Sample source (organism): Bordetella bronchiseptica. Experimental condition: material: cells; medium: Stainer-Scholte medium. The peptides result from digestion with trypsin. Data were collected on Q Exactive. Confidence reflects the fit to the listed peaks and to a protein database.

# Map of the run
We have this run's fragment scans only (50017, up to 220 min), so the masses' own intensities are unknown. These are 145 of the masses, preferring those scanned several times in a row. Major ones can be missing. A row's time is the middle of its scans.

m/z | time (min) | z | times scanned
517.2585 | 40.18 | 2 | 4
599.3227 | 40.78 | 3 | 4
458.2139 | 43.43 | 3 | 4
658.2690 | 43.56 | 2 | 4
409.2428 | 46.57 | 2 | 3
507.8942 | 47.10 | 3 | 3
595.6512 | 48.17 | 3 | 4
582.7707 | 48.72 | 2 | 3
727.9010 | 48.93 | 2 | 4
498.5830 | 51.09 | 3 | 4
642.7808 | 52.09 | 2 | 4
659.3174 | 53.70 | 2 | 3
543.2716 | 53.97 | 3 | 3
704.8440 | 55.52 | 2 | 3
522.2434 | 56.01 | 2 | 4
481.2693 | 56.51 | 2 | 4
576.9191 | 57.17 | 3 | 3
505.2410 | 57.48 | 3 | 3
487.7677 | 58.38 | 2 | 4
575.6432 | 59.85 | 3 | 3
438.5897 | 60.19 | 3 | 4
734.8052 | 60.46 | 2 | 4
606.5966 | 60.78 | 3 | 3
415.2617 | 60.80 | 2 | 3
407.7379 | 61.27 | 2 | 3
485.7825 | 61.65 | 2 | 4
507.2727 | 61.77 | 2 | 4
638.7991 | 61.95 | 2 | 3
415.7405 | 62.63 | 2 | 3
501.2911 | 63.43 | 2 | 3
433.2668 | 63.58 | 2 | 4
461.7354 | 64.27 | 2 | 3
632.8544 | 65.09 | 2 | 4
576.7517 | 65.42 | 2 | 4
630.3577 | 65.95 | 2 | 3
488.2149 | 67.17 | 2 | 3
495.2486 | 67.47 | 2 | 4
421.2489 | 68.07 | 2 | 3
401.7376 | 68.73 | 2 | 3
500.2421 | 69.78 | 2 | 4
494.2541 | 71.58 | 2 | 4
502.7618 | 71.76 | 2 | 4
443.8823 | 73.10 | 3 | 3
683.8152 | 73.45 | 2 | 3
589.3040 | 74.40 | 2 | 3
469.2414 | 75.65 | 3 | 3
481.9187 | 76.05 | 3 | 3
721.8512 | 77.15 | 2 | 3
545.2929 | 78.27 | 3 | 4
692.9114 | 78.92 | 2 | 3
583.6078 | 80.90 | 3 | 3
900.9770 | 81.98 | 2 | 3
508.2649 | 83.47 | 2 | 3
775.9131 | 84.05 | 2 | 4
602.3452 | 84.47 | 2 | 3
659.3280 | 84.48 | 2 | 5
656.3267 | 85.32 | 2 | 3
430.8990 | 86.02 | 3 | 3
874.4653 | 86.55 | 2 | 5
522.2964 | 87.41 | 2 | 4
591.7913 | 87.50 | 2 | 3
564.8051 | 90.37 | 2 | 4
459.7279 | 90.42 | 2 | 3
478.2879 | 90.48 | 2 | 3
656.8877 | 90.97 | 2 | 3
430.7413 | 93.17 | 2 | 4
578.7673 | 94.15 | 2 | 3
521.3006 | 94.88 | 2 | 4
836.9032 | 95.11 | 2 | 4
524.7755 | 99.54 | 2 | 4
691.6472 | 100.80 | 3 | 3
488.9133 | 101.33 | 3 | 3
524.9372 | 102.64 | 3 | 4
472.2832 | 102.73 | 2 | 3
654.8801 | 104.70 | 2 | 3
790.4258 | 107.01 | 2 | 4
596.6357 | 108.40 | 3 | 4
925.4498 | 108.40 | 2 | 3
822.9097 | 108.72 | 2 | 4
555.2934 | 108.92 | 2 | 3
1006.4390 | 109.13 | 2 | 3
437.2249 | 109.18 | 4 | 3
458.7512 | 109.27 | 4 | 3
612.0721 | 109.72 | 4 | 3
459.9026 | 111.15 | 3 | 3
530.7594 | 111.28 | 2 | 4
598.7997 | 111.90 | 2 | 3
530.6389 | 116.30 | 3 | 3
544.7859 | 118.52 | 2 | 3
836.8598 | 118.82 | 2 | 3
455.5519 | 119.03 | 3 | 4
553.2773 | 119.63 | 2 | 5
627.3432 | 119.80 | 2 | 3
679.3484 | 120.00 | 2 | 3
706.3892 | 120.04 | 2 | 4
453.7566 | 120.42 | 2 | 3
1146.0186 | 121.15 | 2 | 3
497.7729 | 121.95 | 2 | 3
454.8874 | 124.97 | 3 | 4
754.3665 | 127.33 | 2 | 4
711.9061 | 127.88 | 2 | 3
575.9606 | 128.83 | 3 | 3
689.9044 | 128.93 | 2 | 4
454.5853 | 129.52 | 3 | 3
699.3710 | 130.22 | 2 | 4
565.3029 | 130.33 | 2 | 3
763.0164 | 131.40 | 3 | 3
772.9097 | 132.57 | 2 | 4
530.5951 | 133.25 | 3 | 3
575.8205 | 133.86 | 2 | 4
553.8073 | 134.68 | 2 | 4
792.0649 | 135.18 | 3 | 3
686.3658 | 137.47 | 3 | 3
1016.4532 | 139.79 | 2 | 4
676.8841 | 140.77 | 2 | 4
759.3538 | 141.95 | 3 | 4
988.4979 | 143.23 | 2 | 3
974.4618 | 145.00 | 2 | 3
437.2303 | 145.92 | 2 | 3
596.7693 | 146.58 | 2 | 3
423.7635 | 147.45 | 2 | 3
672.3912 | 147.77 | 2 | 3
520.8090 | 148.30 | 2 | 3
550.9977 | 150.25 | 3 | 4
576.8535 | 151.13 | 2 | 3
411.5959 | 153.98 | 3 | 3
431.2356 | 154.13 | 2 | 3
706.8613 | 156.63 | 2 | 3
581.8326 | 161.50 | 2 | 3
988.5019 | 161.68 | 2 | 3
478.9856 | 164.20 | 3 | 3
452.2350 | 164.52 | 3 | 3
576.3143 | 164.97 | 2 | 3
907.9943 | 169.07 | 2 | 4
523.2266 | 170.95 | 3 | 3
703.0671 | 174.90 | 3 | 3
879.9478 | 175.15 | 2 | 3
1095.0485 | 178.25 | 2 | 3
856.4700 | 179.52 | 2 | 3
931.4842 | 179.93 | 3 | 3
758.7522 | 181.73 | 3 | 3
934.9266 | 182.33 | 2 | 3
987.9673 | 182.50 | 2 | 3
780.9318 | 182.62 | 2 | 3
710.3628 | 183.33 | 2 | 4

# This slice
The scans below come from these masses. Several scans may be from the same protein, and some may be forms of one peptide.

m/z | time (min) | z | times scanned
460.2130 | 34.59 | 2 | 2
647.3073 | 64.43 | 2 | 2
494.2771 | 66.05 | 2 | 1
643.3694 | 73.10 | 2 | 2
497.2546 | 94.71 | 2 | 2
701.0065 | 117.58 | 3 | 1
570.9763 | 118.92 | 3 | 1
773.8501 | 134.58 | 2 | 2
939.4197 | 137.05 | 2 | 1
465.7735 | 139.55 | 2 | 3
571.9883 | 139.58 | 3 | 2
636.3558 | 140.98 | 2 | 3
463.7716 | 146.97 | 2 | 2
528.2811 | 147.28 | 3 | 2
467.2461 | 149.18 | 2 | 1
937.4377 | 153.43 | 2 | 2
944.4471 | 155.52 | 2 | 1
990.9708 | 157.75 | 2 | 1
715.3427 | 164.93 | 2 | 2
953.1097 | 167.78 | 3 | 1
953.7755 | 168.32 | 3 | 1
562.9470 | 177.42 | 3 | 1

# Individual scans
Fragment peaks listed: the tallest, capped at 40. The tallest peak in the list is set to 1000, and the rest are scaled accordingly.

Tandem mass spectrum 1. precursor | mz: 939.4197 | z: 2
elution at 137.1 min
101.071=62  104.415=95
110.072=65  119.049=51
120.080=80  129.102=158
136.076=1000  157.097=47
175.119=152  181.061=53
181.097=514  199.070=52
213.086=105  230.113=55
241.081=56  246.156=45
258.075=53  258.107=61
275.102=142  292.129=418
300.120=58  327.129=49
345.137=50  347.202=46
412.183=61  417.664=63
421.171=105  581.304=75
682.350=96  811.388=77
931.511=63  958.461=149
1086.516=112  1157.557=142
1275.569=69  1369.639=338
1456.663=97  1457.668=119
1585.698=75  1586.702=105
Leading candidate: YQESPDAQFETYATAR selected as M+1, 0.99
Source protein: RNA polymerase sigma factor FliA (fliA, A0ABR4REG8)
Assigned peaks:
imm(Q): 101.071
imm(F): 120.080
imm(Y): 136.076
y1: 175.119
internal PD: 213.086
internal QE-CO: 230.113
y2: 246.156
internal QE: 258.107
b2-NH3: 275.102
b2: 292.129
internal SPD: 300.120
internal QES-H2O: 327.129
internal QES: 345.137
y3: 347.202
internal PDAQ: 412.183
b3: 421.171
y5: 581.304
y6: 682.350
y7: 811.388
y8: 958.461
y9: 1086.516
y10: 1157.557
y12: 1369.639
y13: 1456.663
y13 13C: 1457.668
y14: 1585.698
y14 13C: 1586.702

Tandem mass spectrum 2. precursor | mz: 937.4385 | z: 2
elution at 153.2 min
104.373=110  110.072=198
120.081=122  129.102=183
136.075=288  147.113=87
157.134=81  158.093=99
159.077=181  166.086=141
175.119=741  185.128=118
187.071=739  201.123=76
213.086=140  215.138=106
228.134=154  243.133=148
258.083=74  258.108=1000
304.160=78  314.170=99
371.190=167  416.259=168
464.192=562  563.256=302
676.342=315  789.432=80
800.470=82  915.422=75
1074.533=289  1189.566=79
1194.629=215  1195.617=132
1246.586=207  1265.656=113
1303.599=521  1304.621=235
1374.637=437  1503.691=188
Leading candidate: DAALEAGGDGNNILVC(cam)ER, 0.99
Source protein: 2-dehydro-3-deoxyphosphooctonate aldolase (kdsA, Q7WD73)
Assigned peaks:
internal AL-CO: 157.134
y1-NH3: 158.093
a2: 159.077
y1: 175.119
internal AL: 185.128
b2: 187.071
internal LE-CO: 215.138
internal NI: 228.134
internal LE: 243.133
b3: 258.108
y2: 304.160
internal ALE: 314.170
b4: 371.190
y3: 464.192
y4: 563.256
y5: 676.342
y6: 789.432
y9: 1074.533
y10: 1189.566
y11: 1246.586
y12: 1303.599
y13: 1374.637
y14: 1503.691

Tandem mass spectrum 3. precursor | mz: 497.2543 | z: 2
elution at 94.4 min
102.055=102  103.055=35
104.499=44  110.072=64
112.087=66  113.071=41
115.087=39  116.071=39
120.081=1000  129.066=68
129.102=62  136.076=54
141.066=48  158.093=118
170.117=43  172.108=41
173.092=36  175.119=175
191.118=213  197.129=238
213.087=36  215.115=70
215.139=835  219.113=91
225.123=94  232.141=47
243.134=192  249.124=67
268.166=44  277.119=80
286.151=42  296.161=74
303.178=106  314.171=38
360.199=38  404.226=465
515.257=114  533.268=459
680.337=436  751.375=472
Leading candidate: ELAFETAGR, 0.99
Source protein: 2-dehydro-3-deoxyphosphooctonate aldolase (kdsA, Q7WD73)
Assigned peaks:
a1: 102.055
imm(R-NH3): 112.087
imm(F): 120.081
internal AG: 129.066
y1-NH3: 158.093
internal TA: 173.092
y1: 175.119
internal AF-CO: 191.118
y2-NH3: 215.115
a2: 215.139
internal AF: 219.113
b2-H2O: 225.123
y2: 232.141
b2: 243.134
internal FE-CO: 249.124
internal FE: 277.119
y3-NH3: 286.151
b3-H2O: 296.161
y3: 303.178
b3: 314.171
y4: 404.226
y5-H2O: 515.257
y5: 533.268
y6: 680.337
y7: 751.375

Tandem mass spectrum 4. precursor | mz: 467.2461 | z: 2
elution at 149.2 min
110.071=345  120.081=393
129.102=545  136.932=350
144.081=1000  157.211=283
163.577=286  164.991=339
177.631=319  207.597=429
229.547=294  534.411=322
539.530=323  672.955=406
Leading candidate: KEQELMR, 0.55 / something unlisted, 0.45
Source protein: RNA polymerase sigma factor FliA (fliA, A0ABR4REG8), if the peptide is right
Assigned peaks: no ion series assigned

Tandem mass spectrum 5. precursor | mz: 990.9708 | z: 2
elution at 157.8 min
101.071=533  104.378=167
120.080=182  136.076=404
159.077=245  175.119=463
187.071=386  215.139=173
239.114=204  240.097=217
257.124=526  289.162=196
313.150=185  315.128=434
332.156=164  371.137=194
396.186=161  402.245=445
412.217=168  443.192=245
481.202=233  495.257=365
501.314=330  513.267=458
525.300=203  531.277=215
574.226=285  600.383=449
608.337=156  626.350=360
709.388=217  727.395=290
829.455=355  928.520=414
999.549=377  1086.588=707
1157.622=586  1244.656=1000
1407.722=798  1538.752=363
Leading candidate: GEQQMYSASAVNDVVLNR, 0.99
Source protein: NAD kinase (nadK, Q7WGH8)
Assigned peaks:
imm(Q): 101.071
imm(Y): 136.076
a2: 159.077
y1: 175.119
b2: 187.071
internal QQ: 257.124
y2: 289.162
b3: 315.128
y3: 402.245
b4: 443.192
y4: 501.314
b5: 574.226
y5: 600.383
y7: 829.455
y8: 928.520
y9: 999.549
y10: 1086.588
y11: 1157.622
y12: 1244.656
y13: 1407.722
y14: 1538.752

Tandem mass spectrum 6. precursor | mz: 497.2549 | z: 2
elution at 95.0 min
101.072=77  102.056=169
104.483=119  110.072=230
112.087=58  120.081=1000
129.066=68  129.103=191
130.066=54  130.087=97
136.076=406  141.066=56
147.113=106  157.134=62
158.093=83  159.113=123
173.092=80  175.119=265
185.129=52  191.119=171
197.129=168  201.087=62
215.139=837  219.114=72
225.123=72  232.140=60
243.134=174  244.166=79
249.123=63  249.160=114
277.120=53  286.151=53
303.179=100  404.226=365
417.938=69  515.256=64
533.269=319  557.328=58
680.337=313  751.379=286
The same precursor as scan 3. Shared peaks include that scan's b2, y1, y2, y3, y4, y5, y6 and y7.
Leading candidate: ELAFETAGR, 0.99
Source protein: 2-dehydro-3-deoxyphosphooctonate aldolase (kdsA, Q7WD73)
Assigned peaks:
internal AG-CO: 101.072
a1: 102.056
imm(R-NH3): 112.087
imm(F): 120.081
internal AG: 129.066
internal LA-CO: 157.134
y1-NH3: 158.093
internal TA: 173.092
y1: 175.119
internal LA: 185.129
internal AF-CO: 191.119
a2: 215.139
internal AF: 219.114
b2-H2O: 225.123
y2: 232.140
b2: 243.134
internal FE-CO: 249.123
internal FE: 277.120
y3-NH3: 286.151
y3: 303.179
y4: 404.226
y5-H2O: 515.256
y5: 533.269
y6: 680.337
y7: 751.379

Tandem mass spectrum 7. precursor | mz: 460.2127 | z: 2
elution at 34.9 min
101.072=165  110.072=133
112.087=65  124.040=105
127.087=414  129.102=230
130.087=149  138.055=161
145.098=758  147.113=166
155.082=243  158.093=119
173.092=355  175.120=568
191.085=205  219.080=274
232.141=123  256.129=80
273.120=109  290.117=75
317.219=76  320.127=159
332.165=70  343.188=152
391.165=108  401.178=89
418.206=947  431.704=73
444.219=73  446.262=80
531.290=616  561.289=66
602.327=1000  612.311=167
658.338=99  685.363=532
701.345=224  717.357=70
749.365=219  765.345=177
Leading candidate: GPGM(ox)DEGLK, 0.99
Source protein: 2-dehydro-3-deoxyphosphooctonate aldolase (kdsA, Q7WD73)
Assigned peaks:
a2: 127.087
y1-H2O: 129.102
y1-NH3: 130.087
y1: 147.113
b2: 155.082
y3: 317.219
y8^2: 431.704
y4: 446.262
y5: 561.289
y7-CH4SO: 701.345
y7: 765.345

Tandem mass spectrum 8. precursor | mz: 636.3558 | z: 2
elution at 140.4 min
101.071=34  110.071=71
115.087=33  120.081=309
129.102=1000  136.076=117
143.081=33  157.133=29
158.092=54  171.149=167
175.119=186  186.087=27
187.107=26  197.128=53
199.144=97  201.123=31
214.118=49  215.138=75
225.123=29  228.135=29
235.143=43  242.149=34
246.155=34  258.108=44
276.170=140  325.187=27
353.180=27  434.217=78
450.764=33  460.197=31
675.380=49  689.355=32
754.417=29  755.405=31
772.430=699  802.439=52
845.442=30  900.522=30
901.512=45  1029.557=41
Leading candidate: EIGAVLNVTEAR, 0.90
Source protein: RNA polymerase sigma factor FliA (fliA, A0ABR4REG8)
Assigned peaks:
y1-NH3: 158.092
y1: 175.119
a2: 215.138
b2-H2O: 225.123
y2: 246.155
b4-H2O: 353.180
y6: 689.355
y7: 802.439
y8: 901.512
y10: 1029.557

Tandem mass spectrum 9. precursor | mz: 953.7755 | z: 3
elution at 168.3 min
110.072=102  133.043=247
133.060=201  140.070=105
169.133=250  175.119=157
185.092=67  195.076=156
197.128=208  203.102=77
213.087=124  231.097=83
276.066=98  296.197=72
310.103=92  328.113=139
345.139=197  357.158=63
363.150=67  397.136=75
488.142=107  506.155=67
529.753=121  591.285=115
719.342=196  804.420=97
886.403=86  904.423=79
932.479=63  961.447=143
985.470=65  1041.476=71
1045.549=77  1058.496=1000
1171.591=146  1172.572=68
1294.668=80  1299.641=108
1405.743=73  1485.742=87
Leading candidate: ETDC(cam)PVVFDATHSVQLPGGQGASSGGQR selected as M+2, 0.90
Source protein: 2-dehydro-3-deoxyphosphooctonate aldolase (kdsA, Q7WD73)
Assigned peaks:
imm(H): 110.072
imm(C(cam)): 133.043
internal PV-CO: 169.133
y1: 175.119
internal PV: 197.128
a2: 203.102
b2-H2O: 213.087
b2: 231.097
internal DC(cam): 276.066
internal PVV: 296.197
b3-H2O: 328.113
internal C(cam)PV: 357.158
b4-H2O: 488.142
b4: 506.155
y12^2: 529.753
y6: 591.285
y8: 719.342
y10: 904.423
y11: 961.447
y12-NH3: 1041.476
y12: 1058.496
y13: 1171.591
y14: 1299.641
y16: 1485.742

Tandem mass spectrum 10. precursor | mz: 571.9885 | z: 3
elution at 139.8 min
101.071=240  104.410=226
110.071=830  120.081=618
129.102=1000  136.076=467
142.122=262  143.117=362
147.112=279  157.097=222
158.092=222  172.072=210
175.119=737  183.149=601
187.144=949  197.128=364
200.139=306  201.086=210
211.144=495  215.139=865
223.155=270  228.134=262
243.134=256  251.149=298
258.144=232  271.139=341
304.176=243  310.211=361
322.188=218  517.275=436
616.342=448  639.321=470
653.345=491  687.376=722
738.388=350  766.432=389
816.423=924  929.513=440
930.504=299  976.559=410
Leading candidate: HLAPYGVPLIGINHGR, 0.90
Source protein: NAD kinase (nadK, Q7WGH8)
Assigned peaks:
imm(H): 110.071
imm(Y): 136.076
y1-NH3: 158.092
y1: 175.119
a2: 223.155
b2: 251.149
b3-H2O: 304.176
internal VPL: 310.211
b3: 322.188
b6: 639.321
y6: 653.345
b7: 738.388
y7: 766.432
b9-H2O: 930.504
y9: 976.559

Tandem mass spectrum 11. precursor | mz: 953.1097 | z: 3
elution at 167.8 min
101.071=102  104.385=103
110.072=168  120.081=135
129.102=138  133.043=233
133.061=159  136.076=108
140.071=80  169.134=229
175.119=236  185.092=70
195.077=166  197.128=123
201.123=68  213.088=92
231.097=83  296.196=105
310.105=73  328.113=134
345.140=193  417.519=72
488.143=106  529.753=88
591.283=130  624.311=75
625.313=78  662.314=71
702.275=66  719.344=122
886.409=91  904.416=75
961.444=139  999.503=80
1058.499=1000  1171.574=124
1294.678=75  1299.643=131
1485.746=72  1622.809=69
Leading candidate: ETDC(cam)PVVFDATHSVQLPGGQGASSGGQR, 0.90
Source protein: 2-dehydro-3-deoxyphosphooctonate aldolase (kdsA, Q7WD73)
Assigned peaks:
imm(Q): 101.071
imm(H): 110.072
imm(F): 120.081
imm(C(cam)): 133.043
internal PV-CO: 169.134
y1: 175.119
internal PV: 197.128
b2-H2O: 213.088
b2: 231.097
internal PVV: 296.196
b3-H2O: 328.113
b4-H2O: 488.143
y12^2: 529.753
y6: 591.283
y7: 662.314
b6: 702.275
y8: 719.344
y10-H2O: 886.409
y10: 904.416
y11: 961.444
y12: 1058.499
y13: 1171.574
y14: 1299.643
y16: 1485.746
y17: 1622.809

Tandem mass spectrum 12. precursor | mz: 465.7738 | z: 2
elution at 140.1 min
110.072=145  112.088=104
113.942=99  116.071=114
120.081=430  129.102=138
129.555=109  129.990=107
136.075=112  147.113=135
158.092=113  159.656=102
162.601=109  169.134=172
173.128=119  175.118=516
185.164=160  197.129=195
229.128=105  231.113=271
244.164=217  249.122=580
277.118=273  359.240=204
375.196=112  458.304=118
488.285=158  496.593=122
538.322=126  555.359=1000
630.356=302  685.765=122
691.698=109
Leading candidate: EFVPVLAR, 0.99
Source protein: 2-dehydro-3-deoxyphosphooctonate aldolase (kdsA, Q7WD73)
Assigned peaks:
imm(R-NH3): 112.088
imm(F): 120.081
y1-NH3: 158.092
internal VP-CO: 169.134
y1: 175.118
internal VP: 197.129
y2-NH3: 229.128
a2: 249.122
b2: 277.118
y3: 359.240
y4: 458.304
y5: 555.359

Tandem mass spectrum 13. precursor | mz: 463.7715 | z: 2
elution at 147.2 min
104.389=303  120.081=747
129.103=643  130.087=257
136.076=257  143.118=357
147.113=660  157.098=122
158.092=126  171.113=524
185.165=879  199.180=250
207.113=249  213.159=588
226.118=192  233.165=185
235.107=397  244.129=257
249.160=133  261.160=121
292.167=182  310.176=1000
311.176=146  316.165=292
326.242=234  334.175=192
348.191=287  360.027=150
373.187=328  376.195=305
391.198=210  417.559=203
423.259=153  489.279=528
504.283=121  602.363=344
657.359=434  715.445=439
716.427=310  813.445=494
Leading candidate: LGVSFIYK, 0.99
Source protein: 2-dehydro-3-deoxyphosphooctonate aldolase (kdsA, Q7WD73)
Assigned peaks:
imm(F): 120.081
y1-H2O: 129.103
y1-NH3: 130.087
imm(Y): 136.076
a2: 143.118
y1: 147.113
b2: 171.113
internal GVS-H2O: 226.118
internal GVS: 244.129
y2-H2O: 292.167
y2: 310.176
internal VSF-H2O: 316.165
internal VSF: 334.175
internal SFI: 348.191
internal GVSF: 391.198
y3: 423.259
b5: 504.283
y5: 657.359
y7: 813.445

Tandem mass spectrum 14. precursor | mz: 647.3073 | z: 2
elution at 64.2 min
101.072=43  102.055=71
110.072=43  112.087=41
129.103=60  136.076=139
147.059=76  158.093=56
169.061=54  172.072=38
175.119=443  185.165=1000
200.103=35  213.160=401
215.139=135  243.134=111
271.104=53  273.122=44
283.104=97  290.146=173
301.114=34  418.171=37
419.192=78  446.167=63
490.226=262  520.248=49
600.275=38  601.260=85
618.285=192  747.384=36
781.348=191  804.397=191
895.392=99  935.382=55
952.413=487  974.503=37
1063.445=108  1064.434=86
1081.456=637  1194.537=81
Leading candidate: VLEGNYQAEDR, 0.99
Source protein: NAD kinase (nadK, Q7WGH8)
Assigned peaks:
imm(Q): 101.072
imm(E): 102.055
imm(R-NH3): 112.087
imm(Y): 136.076
y1-NH3: 158.093
internal GN: 172.072
y1: 175.119
a2: 185.165
internal QA: 200.103
b2: 213.160
internal LE-CO: 215.139
internal LE: 243.134
y2-NH3: 273.122
internal EGN-H2O: 283.104
y2: 290.146
internal EGN: 301.114
y3: 419.192
y4: 490.226
y5-H2O: 600.275
y5-NH3: 601.260
y5: 618.285
y6: 781.348
b7: 804.397
y7: 895.392
y8-NH3: 935.382
y8: 952.413
y9-H2O: 1063.445
y9-NH3: 1064.434
y9: 1081.456
y10: 1194.537

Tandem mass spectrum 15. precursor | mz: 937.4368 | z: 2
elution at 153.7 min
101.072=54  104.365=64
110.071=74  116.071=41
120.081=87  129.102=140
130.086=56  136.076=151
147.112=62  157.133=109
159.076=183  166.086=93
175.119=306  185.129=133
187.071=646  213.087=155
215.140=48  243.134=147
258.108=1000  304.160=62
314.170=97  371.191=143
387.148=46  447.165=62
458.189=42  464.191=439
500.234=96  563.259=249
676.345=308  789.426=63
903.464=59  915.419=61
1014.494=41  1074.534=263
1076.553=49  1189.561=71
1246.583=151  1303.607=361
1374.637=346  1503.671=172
The same precursor as scan 2. Shared peaks include scan 2's y5, y6, y9, y10, y11, y12, y13 and y14.
Leading candidate: DAALEAGGDGNNILVC(cam)ER, 0.99
Source protein: 2-dehydro-3-deoxyphosphooctonate aldolase (kdsA, Q7WD73)
Assigned peaks:
internal AL-CO: 157.133
a2: 159.076
y1: 175.119
internal AL: 185.129
b2: 187.071
internal LE-CO: 215.140
internal LE: 243.134
b3: 258.108
y2: 304.160
internal ALE: 314.170
b4: 371.191
y3-NH3: 447.165
y3: 464.191
b5: 500.234
y4: 563.259
y5: 676.345
y6: 789.426
y7: 903.464
y9: 1074.534
y10: 1189.561
y11: 1246.583
y12: 1303.607
y13: 1374.637
y14: 1503.671

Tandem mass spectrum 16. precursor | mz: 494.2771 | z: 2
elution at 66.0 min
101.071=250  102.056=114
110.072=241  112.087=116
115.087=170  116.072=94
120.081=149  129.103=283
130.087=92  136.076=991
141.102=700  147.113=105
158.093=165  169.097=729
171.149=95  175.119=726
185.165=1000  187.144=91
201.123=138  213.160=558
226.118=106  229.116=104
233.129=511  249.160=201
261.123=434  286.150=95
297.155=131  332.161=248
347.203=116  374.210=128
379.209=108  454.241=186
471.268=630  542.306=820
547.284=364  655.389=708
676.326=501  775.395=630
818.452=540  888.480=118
Leading candidate: VLVEAETAR, 0.98
Source protein: NAD kinase (nadK, Q7WGH8)
Assigned peaks:
imm(E): 102.056
imm(R-NH3): 112.087
y1-NH3: 158.093
y1: 175.119
a2: 185.165
b2: 213.160
y3: 347.203
y5: 547.284
y6: 676.326
y7: 775.395
y8: 888.480
Another precursor seems to contribute: APYIAPAQR [z=2] - b2 169.097, b3 332.161, y4 471.268, y5 542.306, y6 655.389, y7 818.452

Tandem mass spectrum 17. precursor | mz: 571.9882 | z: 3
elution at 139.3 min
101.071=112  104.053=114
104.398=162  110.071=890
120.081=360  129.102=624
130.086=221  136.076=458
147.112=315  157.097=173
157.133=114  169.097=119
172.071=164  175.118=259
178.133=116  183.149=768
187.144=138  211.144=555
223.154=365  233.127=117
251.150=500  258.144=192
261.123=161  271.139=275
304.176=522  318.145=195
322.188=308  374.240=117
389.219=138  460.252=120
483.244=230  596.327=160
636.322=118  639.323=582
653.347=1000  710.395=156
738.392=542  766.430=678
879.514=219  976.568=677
The same precursor as scan 10. Recurring here: scan 10's b2, b3, b6, b7, y1, y6, y7 and y9.
Leading candidate: HLAPYGVPLIGINHGR, 0.99
Source protein: NAD kinase (nadK, Q7WGH8)
Assigned peaks:
imm(H): 110.071
internal GV-CO: 129.102
imm(Y): 136.076
internal GV: 157.097
internal AP: 169.097
y1: 175.118
internal PL-CO: 183.149
internal PL: 211.144
a2: 223.154
internal PY-CO: 233.127
b2: 251.150
internal PY: 261.123
b3-H2O: 304.176
internal PYG: 318.145
b3: 322.188
y4: 483.244
y5: 596.327
y6-NH3: 636.322
b6: 639.323
y6: 653.347
a7: 710.395
b7: 738.392
y7: 766.430
y8: 879.514
y9: 976.568

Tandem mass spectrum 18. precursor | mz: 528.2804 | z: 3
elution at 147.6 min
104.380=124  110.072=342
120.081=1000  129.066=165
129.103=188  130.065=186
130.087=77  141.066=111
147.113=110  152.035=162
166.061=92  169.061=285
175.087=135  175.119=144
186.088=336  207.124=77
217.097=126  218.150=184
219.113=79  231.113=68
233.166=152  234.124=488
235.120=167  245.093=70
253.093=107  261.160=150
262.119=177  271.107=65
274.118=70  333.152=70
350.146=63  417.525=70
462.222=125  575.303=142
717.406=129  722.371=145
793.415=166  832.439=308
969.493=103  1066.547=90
Leading candidate: GQFLAPHDMLQVAR, 0.90
Source protein: 2-dehydro-3-deoxyphosphooctonate aldolase (kdsA, Q7WD73)
Assigned peaks:
imm(H): 110.072
imm(F): 120.081
b2-NH3: 169.061
y1: 175.119
b2: 186.088
internal PH-CO: 207.124
internal FL-CO: 233.166
internal PH: 235.120
internal HD: 253.093
internal FL: 261.160
b3: 333.152
internal PHD: 350.146
y6: 717.406
y7: 832.439
y8: 969.493
y9: 1066.547
Another precursor seems to contribute: NFAFLEDAK [z=2] - y1 147.113, y2 218.150, b2 262.119, y4 462.222, y5 575.303, y6 722.371, y7 793.415

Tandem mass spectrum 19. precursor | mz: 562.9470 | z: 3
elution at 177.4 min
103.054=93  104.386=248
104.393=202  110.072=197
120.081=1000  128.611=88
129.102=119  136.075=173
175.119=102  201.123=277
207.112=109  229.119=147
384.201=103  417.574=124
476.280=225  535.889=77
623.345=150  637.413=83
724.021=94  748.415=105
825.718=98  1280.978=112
Leading candidate: FVHPEGYSFFSTLR, 0.90
Source protein: NAD kinase (nadK, Q7WGH8)
Assigned peaks:
imm(H): 110.072
imm(F): 120.081
imm(Y): 136.075
y1: 175.119
b3: 384.201
y4: 476.280
y5: 623.345

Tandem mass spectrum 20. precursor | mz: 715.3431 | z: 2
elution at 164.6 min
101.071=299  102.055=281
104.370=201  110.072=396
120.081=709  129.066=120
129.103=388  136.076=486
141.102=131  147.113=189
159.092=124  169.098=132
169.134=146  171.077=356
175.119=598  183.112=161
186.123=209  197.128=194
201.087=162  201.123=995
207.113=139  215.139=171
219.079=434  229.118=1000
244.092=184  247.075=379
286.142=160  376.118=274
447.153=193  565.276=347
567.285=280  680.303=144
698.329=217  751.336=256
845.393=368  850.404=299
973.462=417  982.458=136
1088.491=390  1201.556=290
Leading candidate: VELDGAFMYTQR, 0.99
Source protein: NAD kinase (nadK, Q7WGH8)
Assigned peaks:
imm(Q): 101.071
imm(E): 102.055
imm(F): 120.081
internal GA: 129.066
imm(Y): 136.076
y1: 175.119
a2: 201.123
b2: 229.118
internal DGA: 244.092
y4: 567.285
y5: 698.329
y6: 845.393
y8: 973.462
y9: 1088.491
y10: 1201.556
Another precursor seems to contribute: DMEAMVADGGFER [z=2] - b2 247.075, b3 376.118, b4 447.153, y5 565.276, y6 680.303, y7 751.336, y8 850.404

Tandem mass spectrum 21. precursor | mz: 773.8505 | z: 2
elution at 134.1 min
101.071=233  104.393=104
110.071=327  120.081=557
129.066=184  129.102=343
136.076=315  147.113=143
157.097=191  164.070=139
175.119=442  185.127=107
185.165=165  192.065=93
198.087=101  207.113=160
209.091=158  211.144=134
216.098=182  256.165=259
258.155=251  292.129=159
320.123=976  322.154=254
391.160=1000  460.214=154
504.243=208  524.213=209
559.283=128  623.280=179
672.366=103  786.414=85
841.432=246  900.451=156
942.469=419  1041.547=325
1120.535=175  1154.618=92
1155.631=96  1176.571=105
Leading candidate: GASFGYNNLVSDM(ox)R, 0.90
Source protein: 2-dehydro-3-deoxyphosphooctonate aldolase (kdsA, Q7WD73)
Assigned peaks:
a2: 101.071
imm(F): 120.081
b2: 129.066
imm(Y): 136.076
y1: 175.119
b3-H2O: 198.087
b3: 216.098
y2-CH4SO: 258.155
internal SFG: 292.129
y2: 322.154
y4-CH4SO: 460.214
y4: 524.213
y5-CH4SO: 559.283
y5: 623.280
y6-CH4SO: 672.366
y7-CH4SO: 786.414
y8-CH4SO: 900.451
y10-CH4SO: 1120.535

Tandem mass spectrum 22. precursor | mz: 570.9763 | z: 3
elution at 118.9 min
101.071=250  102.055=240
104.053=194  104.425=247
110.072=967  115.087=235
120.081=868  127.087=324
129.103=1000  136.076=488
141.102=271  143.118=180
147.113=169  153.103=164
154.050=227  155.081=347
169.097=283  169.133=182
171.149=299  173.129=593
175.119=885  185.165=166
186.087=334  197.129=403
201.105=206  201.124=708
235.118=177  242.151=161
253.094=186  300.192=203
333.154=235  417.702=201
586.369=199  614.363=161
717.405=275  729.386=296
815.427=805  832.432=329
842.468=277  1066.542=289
Compared with scan 18, this peptide measures about 128.09 Da heavier. Recurring here: scan 18's y1, y6, y7 and y9.
Leading candidate: KGQFLAPHDMLQVAR, 0.90
Source protein: 2-dehydro-3-deoxyphosphooctonate aldolase (kdsA, Q7WD73)
Assigned peaks:
imm(Q): 101.071
imm(M): 104.053
imm(H): 110.072
imm(F): 120.081
b2-NH3: 169.097
y1: 175.119
internal GQF: 333.154
y5: 586.369
y6: 717.405
y7: 832.432
y9: 1066.542

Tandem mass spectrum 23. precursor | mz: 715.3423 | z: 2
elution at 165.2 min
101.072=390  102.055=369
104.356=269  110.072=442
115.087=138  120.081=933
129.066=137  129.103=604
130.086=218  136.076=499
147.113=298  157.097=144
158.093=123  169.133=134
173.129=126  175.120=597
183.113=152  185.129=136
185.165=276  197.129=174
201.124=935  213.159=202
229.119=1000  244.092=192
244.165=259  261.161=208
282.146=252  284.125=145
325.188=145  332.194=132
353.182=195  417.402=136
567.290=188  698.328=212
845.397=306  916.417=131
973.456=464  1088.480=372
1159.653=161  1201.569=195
Same precursor as scan 20. Recurring here: that scan's b2, y1, y4, y5, y6, y8, y9 and y10.
Leading candidate: VELDGAFMYTQR, 0.99
Source protein: NAD kinase (nadK, Q7WGH8)
Assigned peaks:
imm(Q): 101.072
imm(E): 102.055
imm(F): 120.081
internal GA: 129.066
imm(Y): 136.076
y1-NH3: 158.093
y1: 175.120
a2: 201.124
b2: 229.119
internal DGA: 244.092
y4: 567.290
y5: 698.328
y6: 845.397
y8: 973.456
y9: 1088.480
y10: 1201.569

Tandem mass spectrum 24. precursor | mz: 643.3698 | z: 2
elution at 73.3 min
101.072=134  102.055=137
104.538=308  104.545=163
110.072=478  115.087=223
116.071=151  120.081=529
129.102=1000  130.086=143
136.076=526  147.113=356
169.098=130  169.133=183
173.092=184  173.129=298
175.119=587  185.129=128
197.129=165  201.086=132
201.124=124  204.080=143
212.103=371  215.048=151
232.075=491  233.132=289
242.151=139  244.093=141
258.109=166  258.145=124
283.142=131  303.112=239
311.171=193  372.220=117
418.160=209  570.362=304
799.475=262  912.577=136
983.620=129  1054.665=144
Leading candidate: AC(cam)AATLKPVNIK, 0.90
Source protein: 2-dehydro-3-deoxyphosphooctonate aldolase (kdsA, Q7WD73)
Assigned peaks:
y1-H2O: 129.102
y1-NH3: 130.086
y1: 147.113
a2: 204.080
b2: 232.075
b3: 303.112
internal PVN: 311.171
y5: 570.362
y9: 983.620
y10: 1054.665

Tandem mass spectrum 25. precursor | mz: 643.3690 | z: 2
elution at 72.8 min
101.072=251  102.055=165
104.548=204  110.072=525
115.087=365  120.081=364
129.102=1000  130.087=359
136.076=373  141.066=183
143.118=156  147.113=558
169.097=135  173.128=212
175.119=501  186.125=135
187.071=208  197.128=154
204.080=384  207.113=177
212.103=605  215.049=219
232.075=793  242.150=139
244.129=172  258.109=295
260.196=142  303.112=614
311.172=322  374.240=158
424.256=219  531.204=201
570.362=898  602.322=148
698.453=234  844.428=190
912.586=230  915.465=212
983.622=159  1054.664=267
Same precursor as scan 24. The peaks in common include scan 24's b2, b3, y1, y5, y9 and y10.
Leading candidate: AC(cam)AATLKPVNIK, 0.99
Source protein: 2-dehydro-3-deoxyphosphooctonate aldolase (kdsA, Q7WD73)
Assigned peaks:
y1-H2O: 129.102
y1-NH3: 130.087
y1: 147.113
a2: 204.080
b2: 232.075
internal AAT: 244.129
y2: 260.196
b3: 303.112
internal PVN: 311.172
y3: 374.240
internal PVNI: 424.256
y5: 570.362
y6: 698.453
y8: 912.586
y9: 983.622
y10: 1054.664
Another precursor seems to contribute: ADALANQGVEAAR [z=2] - y1 175.119, b2 187.071, b3 258.109, y6 602.322, y8 844.428, y9 915.465

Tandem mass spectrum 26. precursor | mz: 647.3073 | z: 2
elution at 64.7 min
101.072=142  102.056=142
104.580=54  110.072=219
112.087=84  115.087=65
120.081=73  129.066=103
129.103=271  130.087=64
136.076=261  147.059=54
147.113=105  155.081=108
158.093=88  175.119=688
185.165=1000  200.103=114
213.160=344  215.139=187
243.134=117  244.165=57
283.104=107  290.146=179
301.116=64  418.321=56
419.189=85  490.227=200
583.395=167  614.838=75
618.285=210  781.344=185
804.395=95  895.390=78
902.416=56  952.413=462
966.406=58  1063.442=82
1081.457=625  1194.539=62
The same precursor as scan 14. Shared peaks include scan 14's y3, y4, y5, y6, y7, y8, y9 and y10.
Leading candidate: VLEGNYQAEDR, 0.99
Source protein: NAD kinase (nadK, Q7WGH8)
Assigned peaks:
imm(Q): 101.072
imm(E): 102.056
imm(R-NH3): 112.087
imm(Y): 136.076
y1-NH3: 158.093
y1: 175.119
a2: 185.165
internal QA: 200.103
b2: 213.160
internal LE-CO: 215.139
internal LE: 243.134
internal EGN-H2O: 283.104
y2: 290.146
internal EGN: 301.116
y3: 419.189
y4: 490.227
y5: 618.285
y6: 781.344
b7: 804.395
y7: 895.390
y8: 952.413
y9-H2O: 1063.442
y9: 1081.457
y10: 1194.539

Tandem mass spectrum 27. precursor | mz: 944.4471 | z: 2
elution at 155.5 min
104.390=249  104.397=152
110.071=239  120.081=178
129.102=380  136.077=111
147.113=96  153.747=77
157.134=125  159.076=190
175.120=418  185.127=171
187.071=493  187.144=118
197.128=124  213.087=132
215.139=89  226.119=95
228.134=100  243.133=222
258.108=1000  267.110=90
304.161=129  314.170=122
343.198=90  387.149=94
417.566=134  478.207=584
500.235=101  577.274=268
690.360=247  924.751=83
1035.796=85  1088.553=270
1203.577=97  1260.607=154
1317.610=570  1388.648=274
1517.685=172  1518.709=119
Relative to scan 2, the neutral mass is about 14.02 Da heavier. Shared peaks include scan 2's b2, b3, y1 and y2. Shifted by that mass: that scan's y3 to 478.207, y4 to 577.274, y5 to 690.360, y9 to 1088.553, y10 to 1203.577.
Leading candidate: DAALEAGGDGNNILVC(pam)ER, 0.90
Source protein: 2-dehydro-3-deoxyphosphooctonate aldolase (kdsA, Q7WD73)
Assigned peaks:
internal AL-CO: 157.134
a2: 159.076
y1: 175.120
internal AL: 185.127
b2: 187.071
internal LE-CO: 215.139
internal NI: 228.134
internal LE: 243.133
b3: 258.108
y2: 304.161
internal ALE: 314.170
y3: 478.207
b5: 500.235
y4: 577.274
y5: 690.360
y9: 1088.553
y10: 1203.577
y11: 1260.607
y12: 1317.610
y13: 1388.648
y14: 1517.685

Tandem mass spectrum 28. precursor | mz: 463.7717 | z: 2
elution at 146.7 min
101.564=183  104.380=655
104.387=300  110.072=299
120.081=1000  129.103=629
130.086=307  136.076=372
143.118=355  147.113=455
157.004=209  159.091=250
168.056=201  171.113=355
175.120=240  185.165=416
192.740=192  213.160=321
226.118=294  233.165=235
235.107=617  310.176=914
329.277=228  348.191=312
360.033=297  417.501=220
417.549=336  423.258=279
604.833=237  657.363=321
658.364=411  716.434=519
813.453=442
Same precursor as scan 13. Recurring here: scan 13's b2, y1, y2, y3, y5 and y7.
Leading candidate: LGVSFIYK, 0.99
Source protein: 2-dehydro-3-deoxyphosphooctonate aldolase (kdsA, Q7WD73)
Assigned peaks:
imm(F): 120.081
y1-H2O: 129.103
y1-NH3: 130.086
imm(Y): 136.076
a2: 143.118
y1: 147.113
b2: 171.113
y2: 310.176
internal SFI: 348.191
y3: 423.258
y5: 657.363
y7: 813.453

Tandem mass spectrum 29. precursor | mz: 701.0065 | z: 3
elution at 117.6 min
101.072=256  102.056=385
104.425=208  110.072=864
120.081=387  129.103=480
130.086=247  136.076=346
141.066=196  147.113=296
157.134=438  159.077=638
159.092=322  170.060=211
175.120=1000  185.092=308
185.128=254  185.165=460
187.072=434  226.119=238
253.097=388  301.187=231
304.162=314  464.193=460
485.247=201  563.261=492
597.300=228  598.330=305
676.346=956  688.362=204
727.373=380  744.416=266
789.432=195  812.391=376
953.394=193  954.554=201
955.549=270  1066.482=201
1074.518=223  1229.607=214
Compared with scan 2, the neutral mass is about 227.14 Da heavier. The peaks in common include that scan's y1, y2, y3, y4, y5 and y6. Shifted by that mass: that scan's b3 to 485.247 (b5 here), b4 to 598.330 (b6 here).
Leading candidate: ARDAALEAGGDGNNILVC(cam)ER, 0.99
Source protein: 2-dehydro-3-deoxyphosphooctonate aldolase (kdsA, Q7WD73)
Assigned peaks:
imm(E): 102.056
y1: 175.120
y2: 304.162
y3: 464.193
b5: 485.247
y4: 563.261
b6: 598.330
y5: 676.346
b7: 727.373
y6: 789.432
b12-H2O: 1066.482

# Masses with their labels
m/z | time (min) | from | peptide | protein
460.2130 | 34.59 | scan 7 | GPGM(ox)DEGLK | kdsA
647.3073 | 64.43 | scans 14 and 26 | VLEGNYQAEDR | nadK
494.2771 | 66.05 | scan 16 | VLVEAETAR | nadK
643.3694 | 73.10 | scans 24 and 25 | AC(cam)AATLKPVNIK | kdsA
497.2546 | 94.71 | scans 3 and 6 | ELAFETAGR | kdsA
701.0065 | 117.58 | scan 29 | ARDAALEAGGDGNNILVC(cam)ER | kdsA
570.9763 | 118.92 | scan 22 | KGQFLAPHDMLQVAR | kdsA
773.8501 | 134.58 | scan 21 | GASFGYNNLVSDM(ox)R | kdsA
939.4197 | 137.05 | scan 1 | YQESPDAQFETYATAR selected as M+1 | fliA
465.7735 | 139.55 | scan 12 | EFVPVLAR | kdsA
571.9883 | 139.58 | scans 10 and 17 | HLAPYGVPLIGINHGR | nadK
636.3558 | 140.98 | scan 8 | EIGAVLNVTEAR | fliA
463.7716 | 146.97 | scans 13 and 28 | LGVSFIYK | kdsA
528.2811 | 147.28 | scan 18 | GQFLAPHDMLQVAR | kdsA
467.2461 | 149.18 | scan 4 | KEQELMR (uncertain) | fliA, if the peptide is right
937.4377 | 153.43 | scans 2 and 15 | DAALEAGGDGNNILVC(cam)ER | kdsA
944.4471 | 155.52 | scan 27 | DAALEAGGDGNNILVC(pam)ER | kdsA
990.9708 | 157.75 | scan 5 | GEQQMYSASAVNDVVLNR | nadK
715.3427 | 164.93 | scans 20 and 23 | VELDGAFMYTQR | nadK
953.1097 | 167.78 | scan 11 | ETDC(cam)PVVFDATHSVQLPGGQGASSGGQR | kdsA
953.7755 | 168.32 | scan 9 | ETDC(cam)PVVFDATHSVQLPGGQGASSGGQR selected as M+2 | kdsA
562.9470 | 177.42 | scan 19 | FVHPEGYSFFSTLR | nadK

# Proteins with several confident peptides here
- Scans 1 and 8: 2 peptides of RNA polymerase sigma factor FliA (fliA, A0ABR4REG8). These scans cover residues 50-65 and 200-211 of its 245 residues. Scan 4 may belong here too.
- Scans 2, 3, 6, 7, 9, 11, 12, 13, 15, 18, 21, 22, 24, 25, 27, 28 and 29: 11 peptides of 2-dehydro-3-deoxyphosphooctonate aldolase (kdsA, Q7WD73). These scans cover residues 28-36, 44-51, 67-75, 123-149, 151-184 and 191-226 of its 285 residues.
- Scans 5, 10, 14, 16, 17, 19, 20, 23 and 26: 6 peptides of NAD kinase (nadK, Q7WGH8). These scans cover residues 35-43, 80-95, 114-124, 134-151, 162-173 and 270-283 of its 299 residues.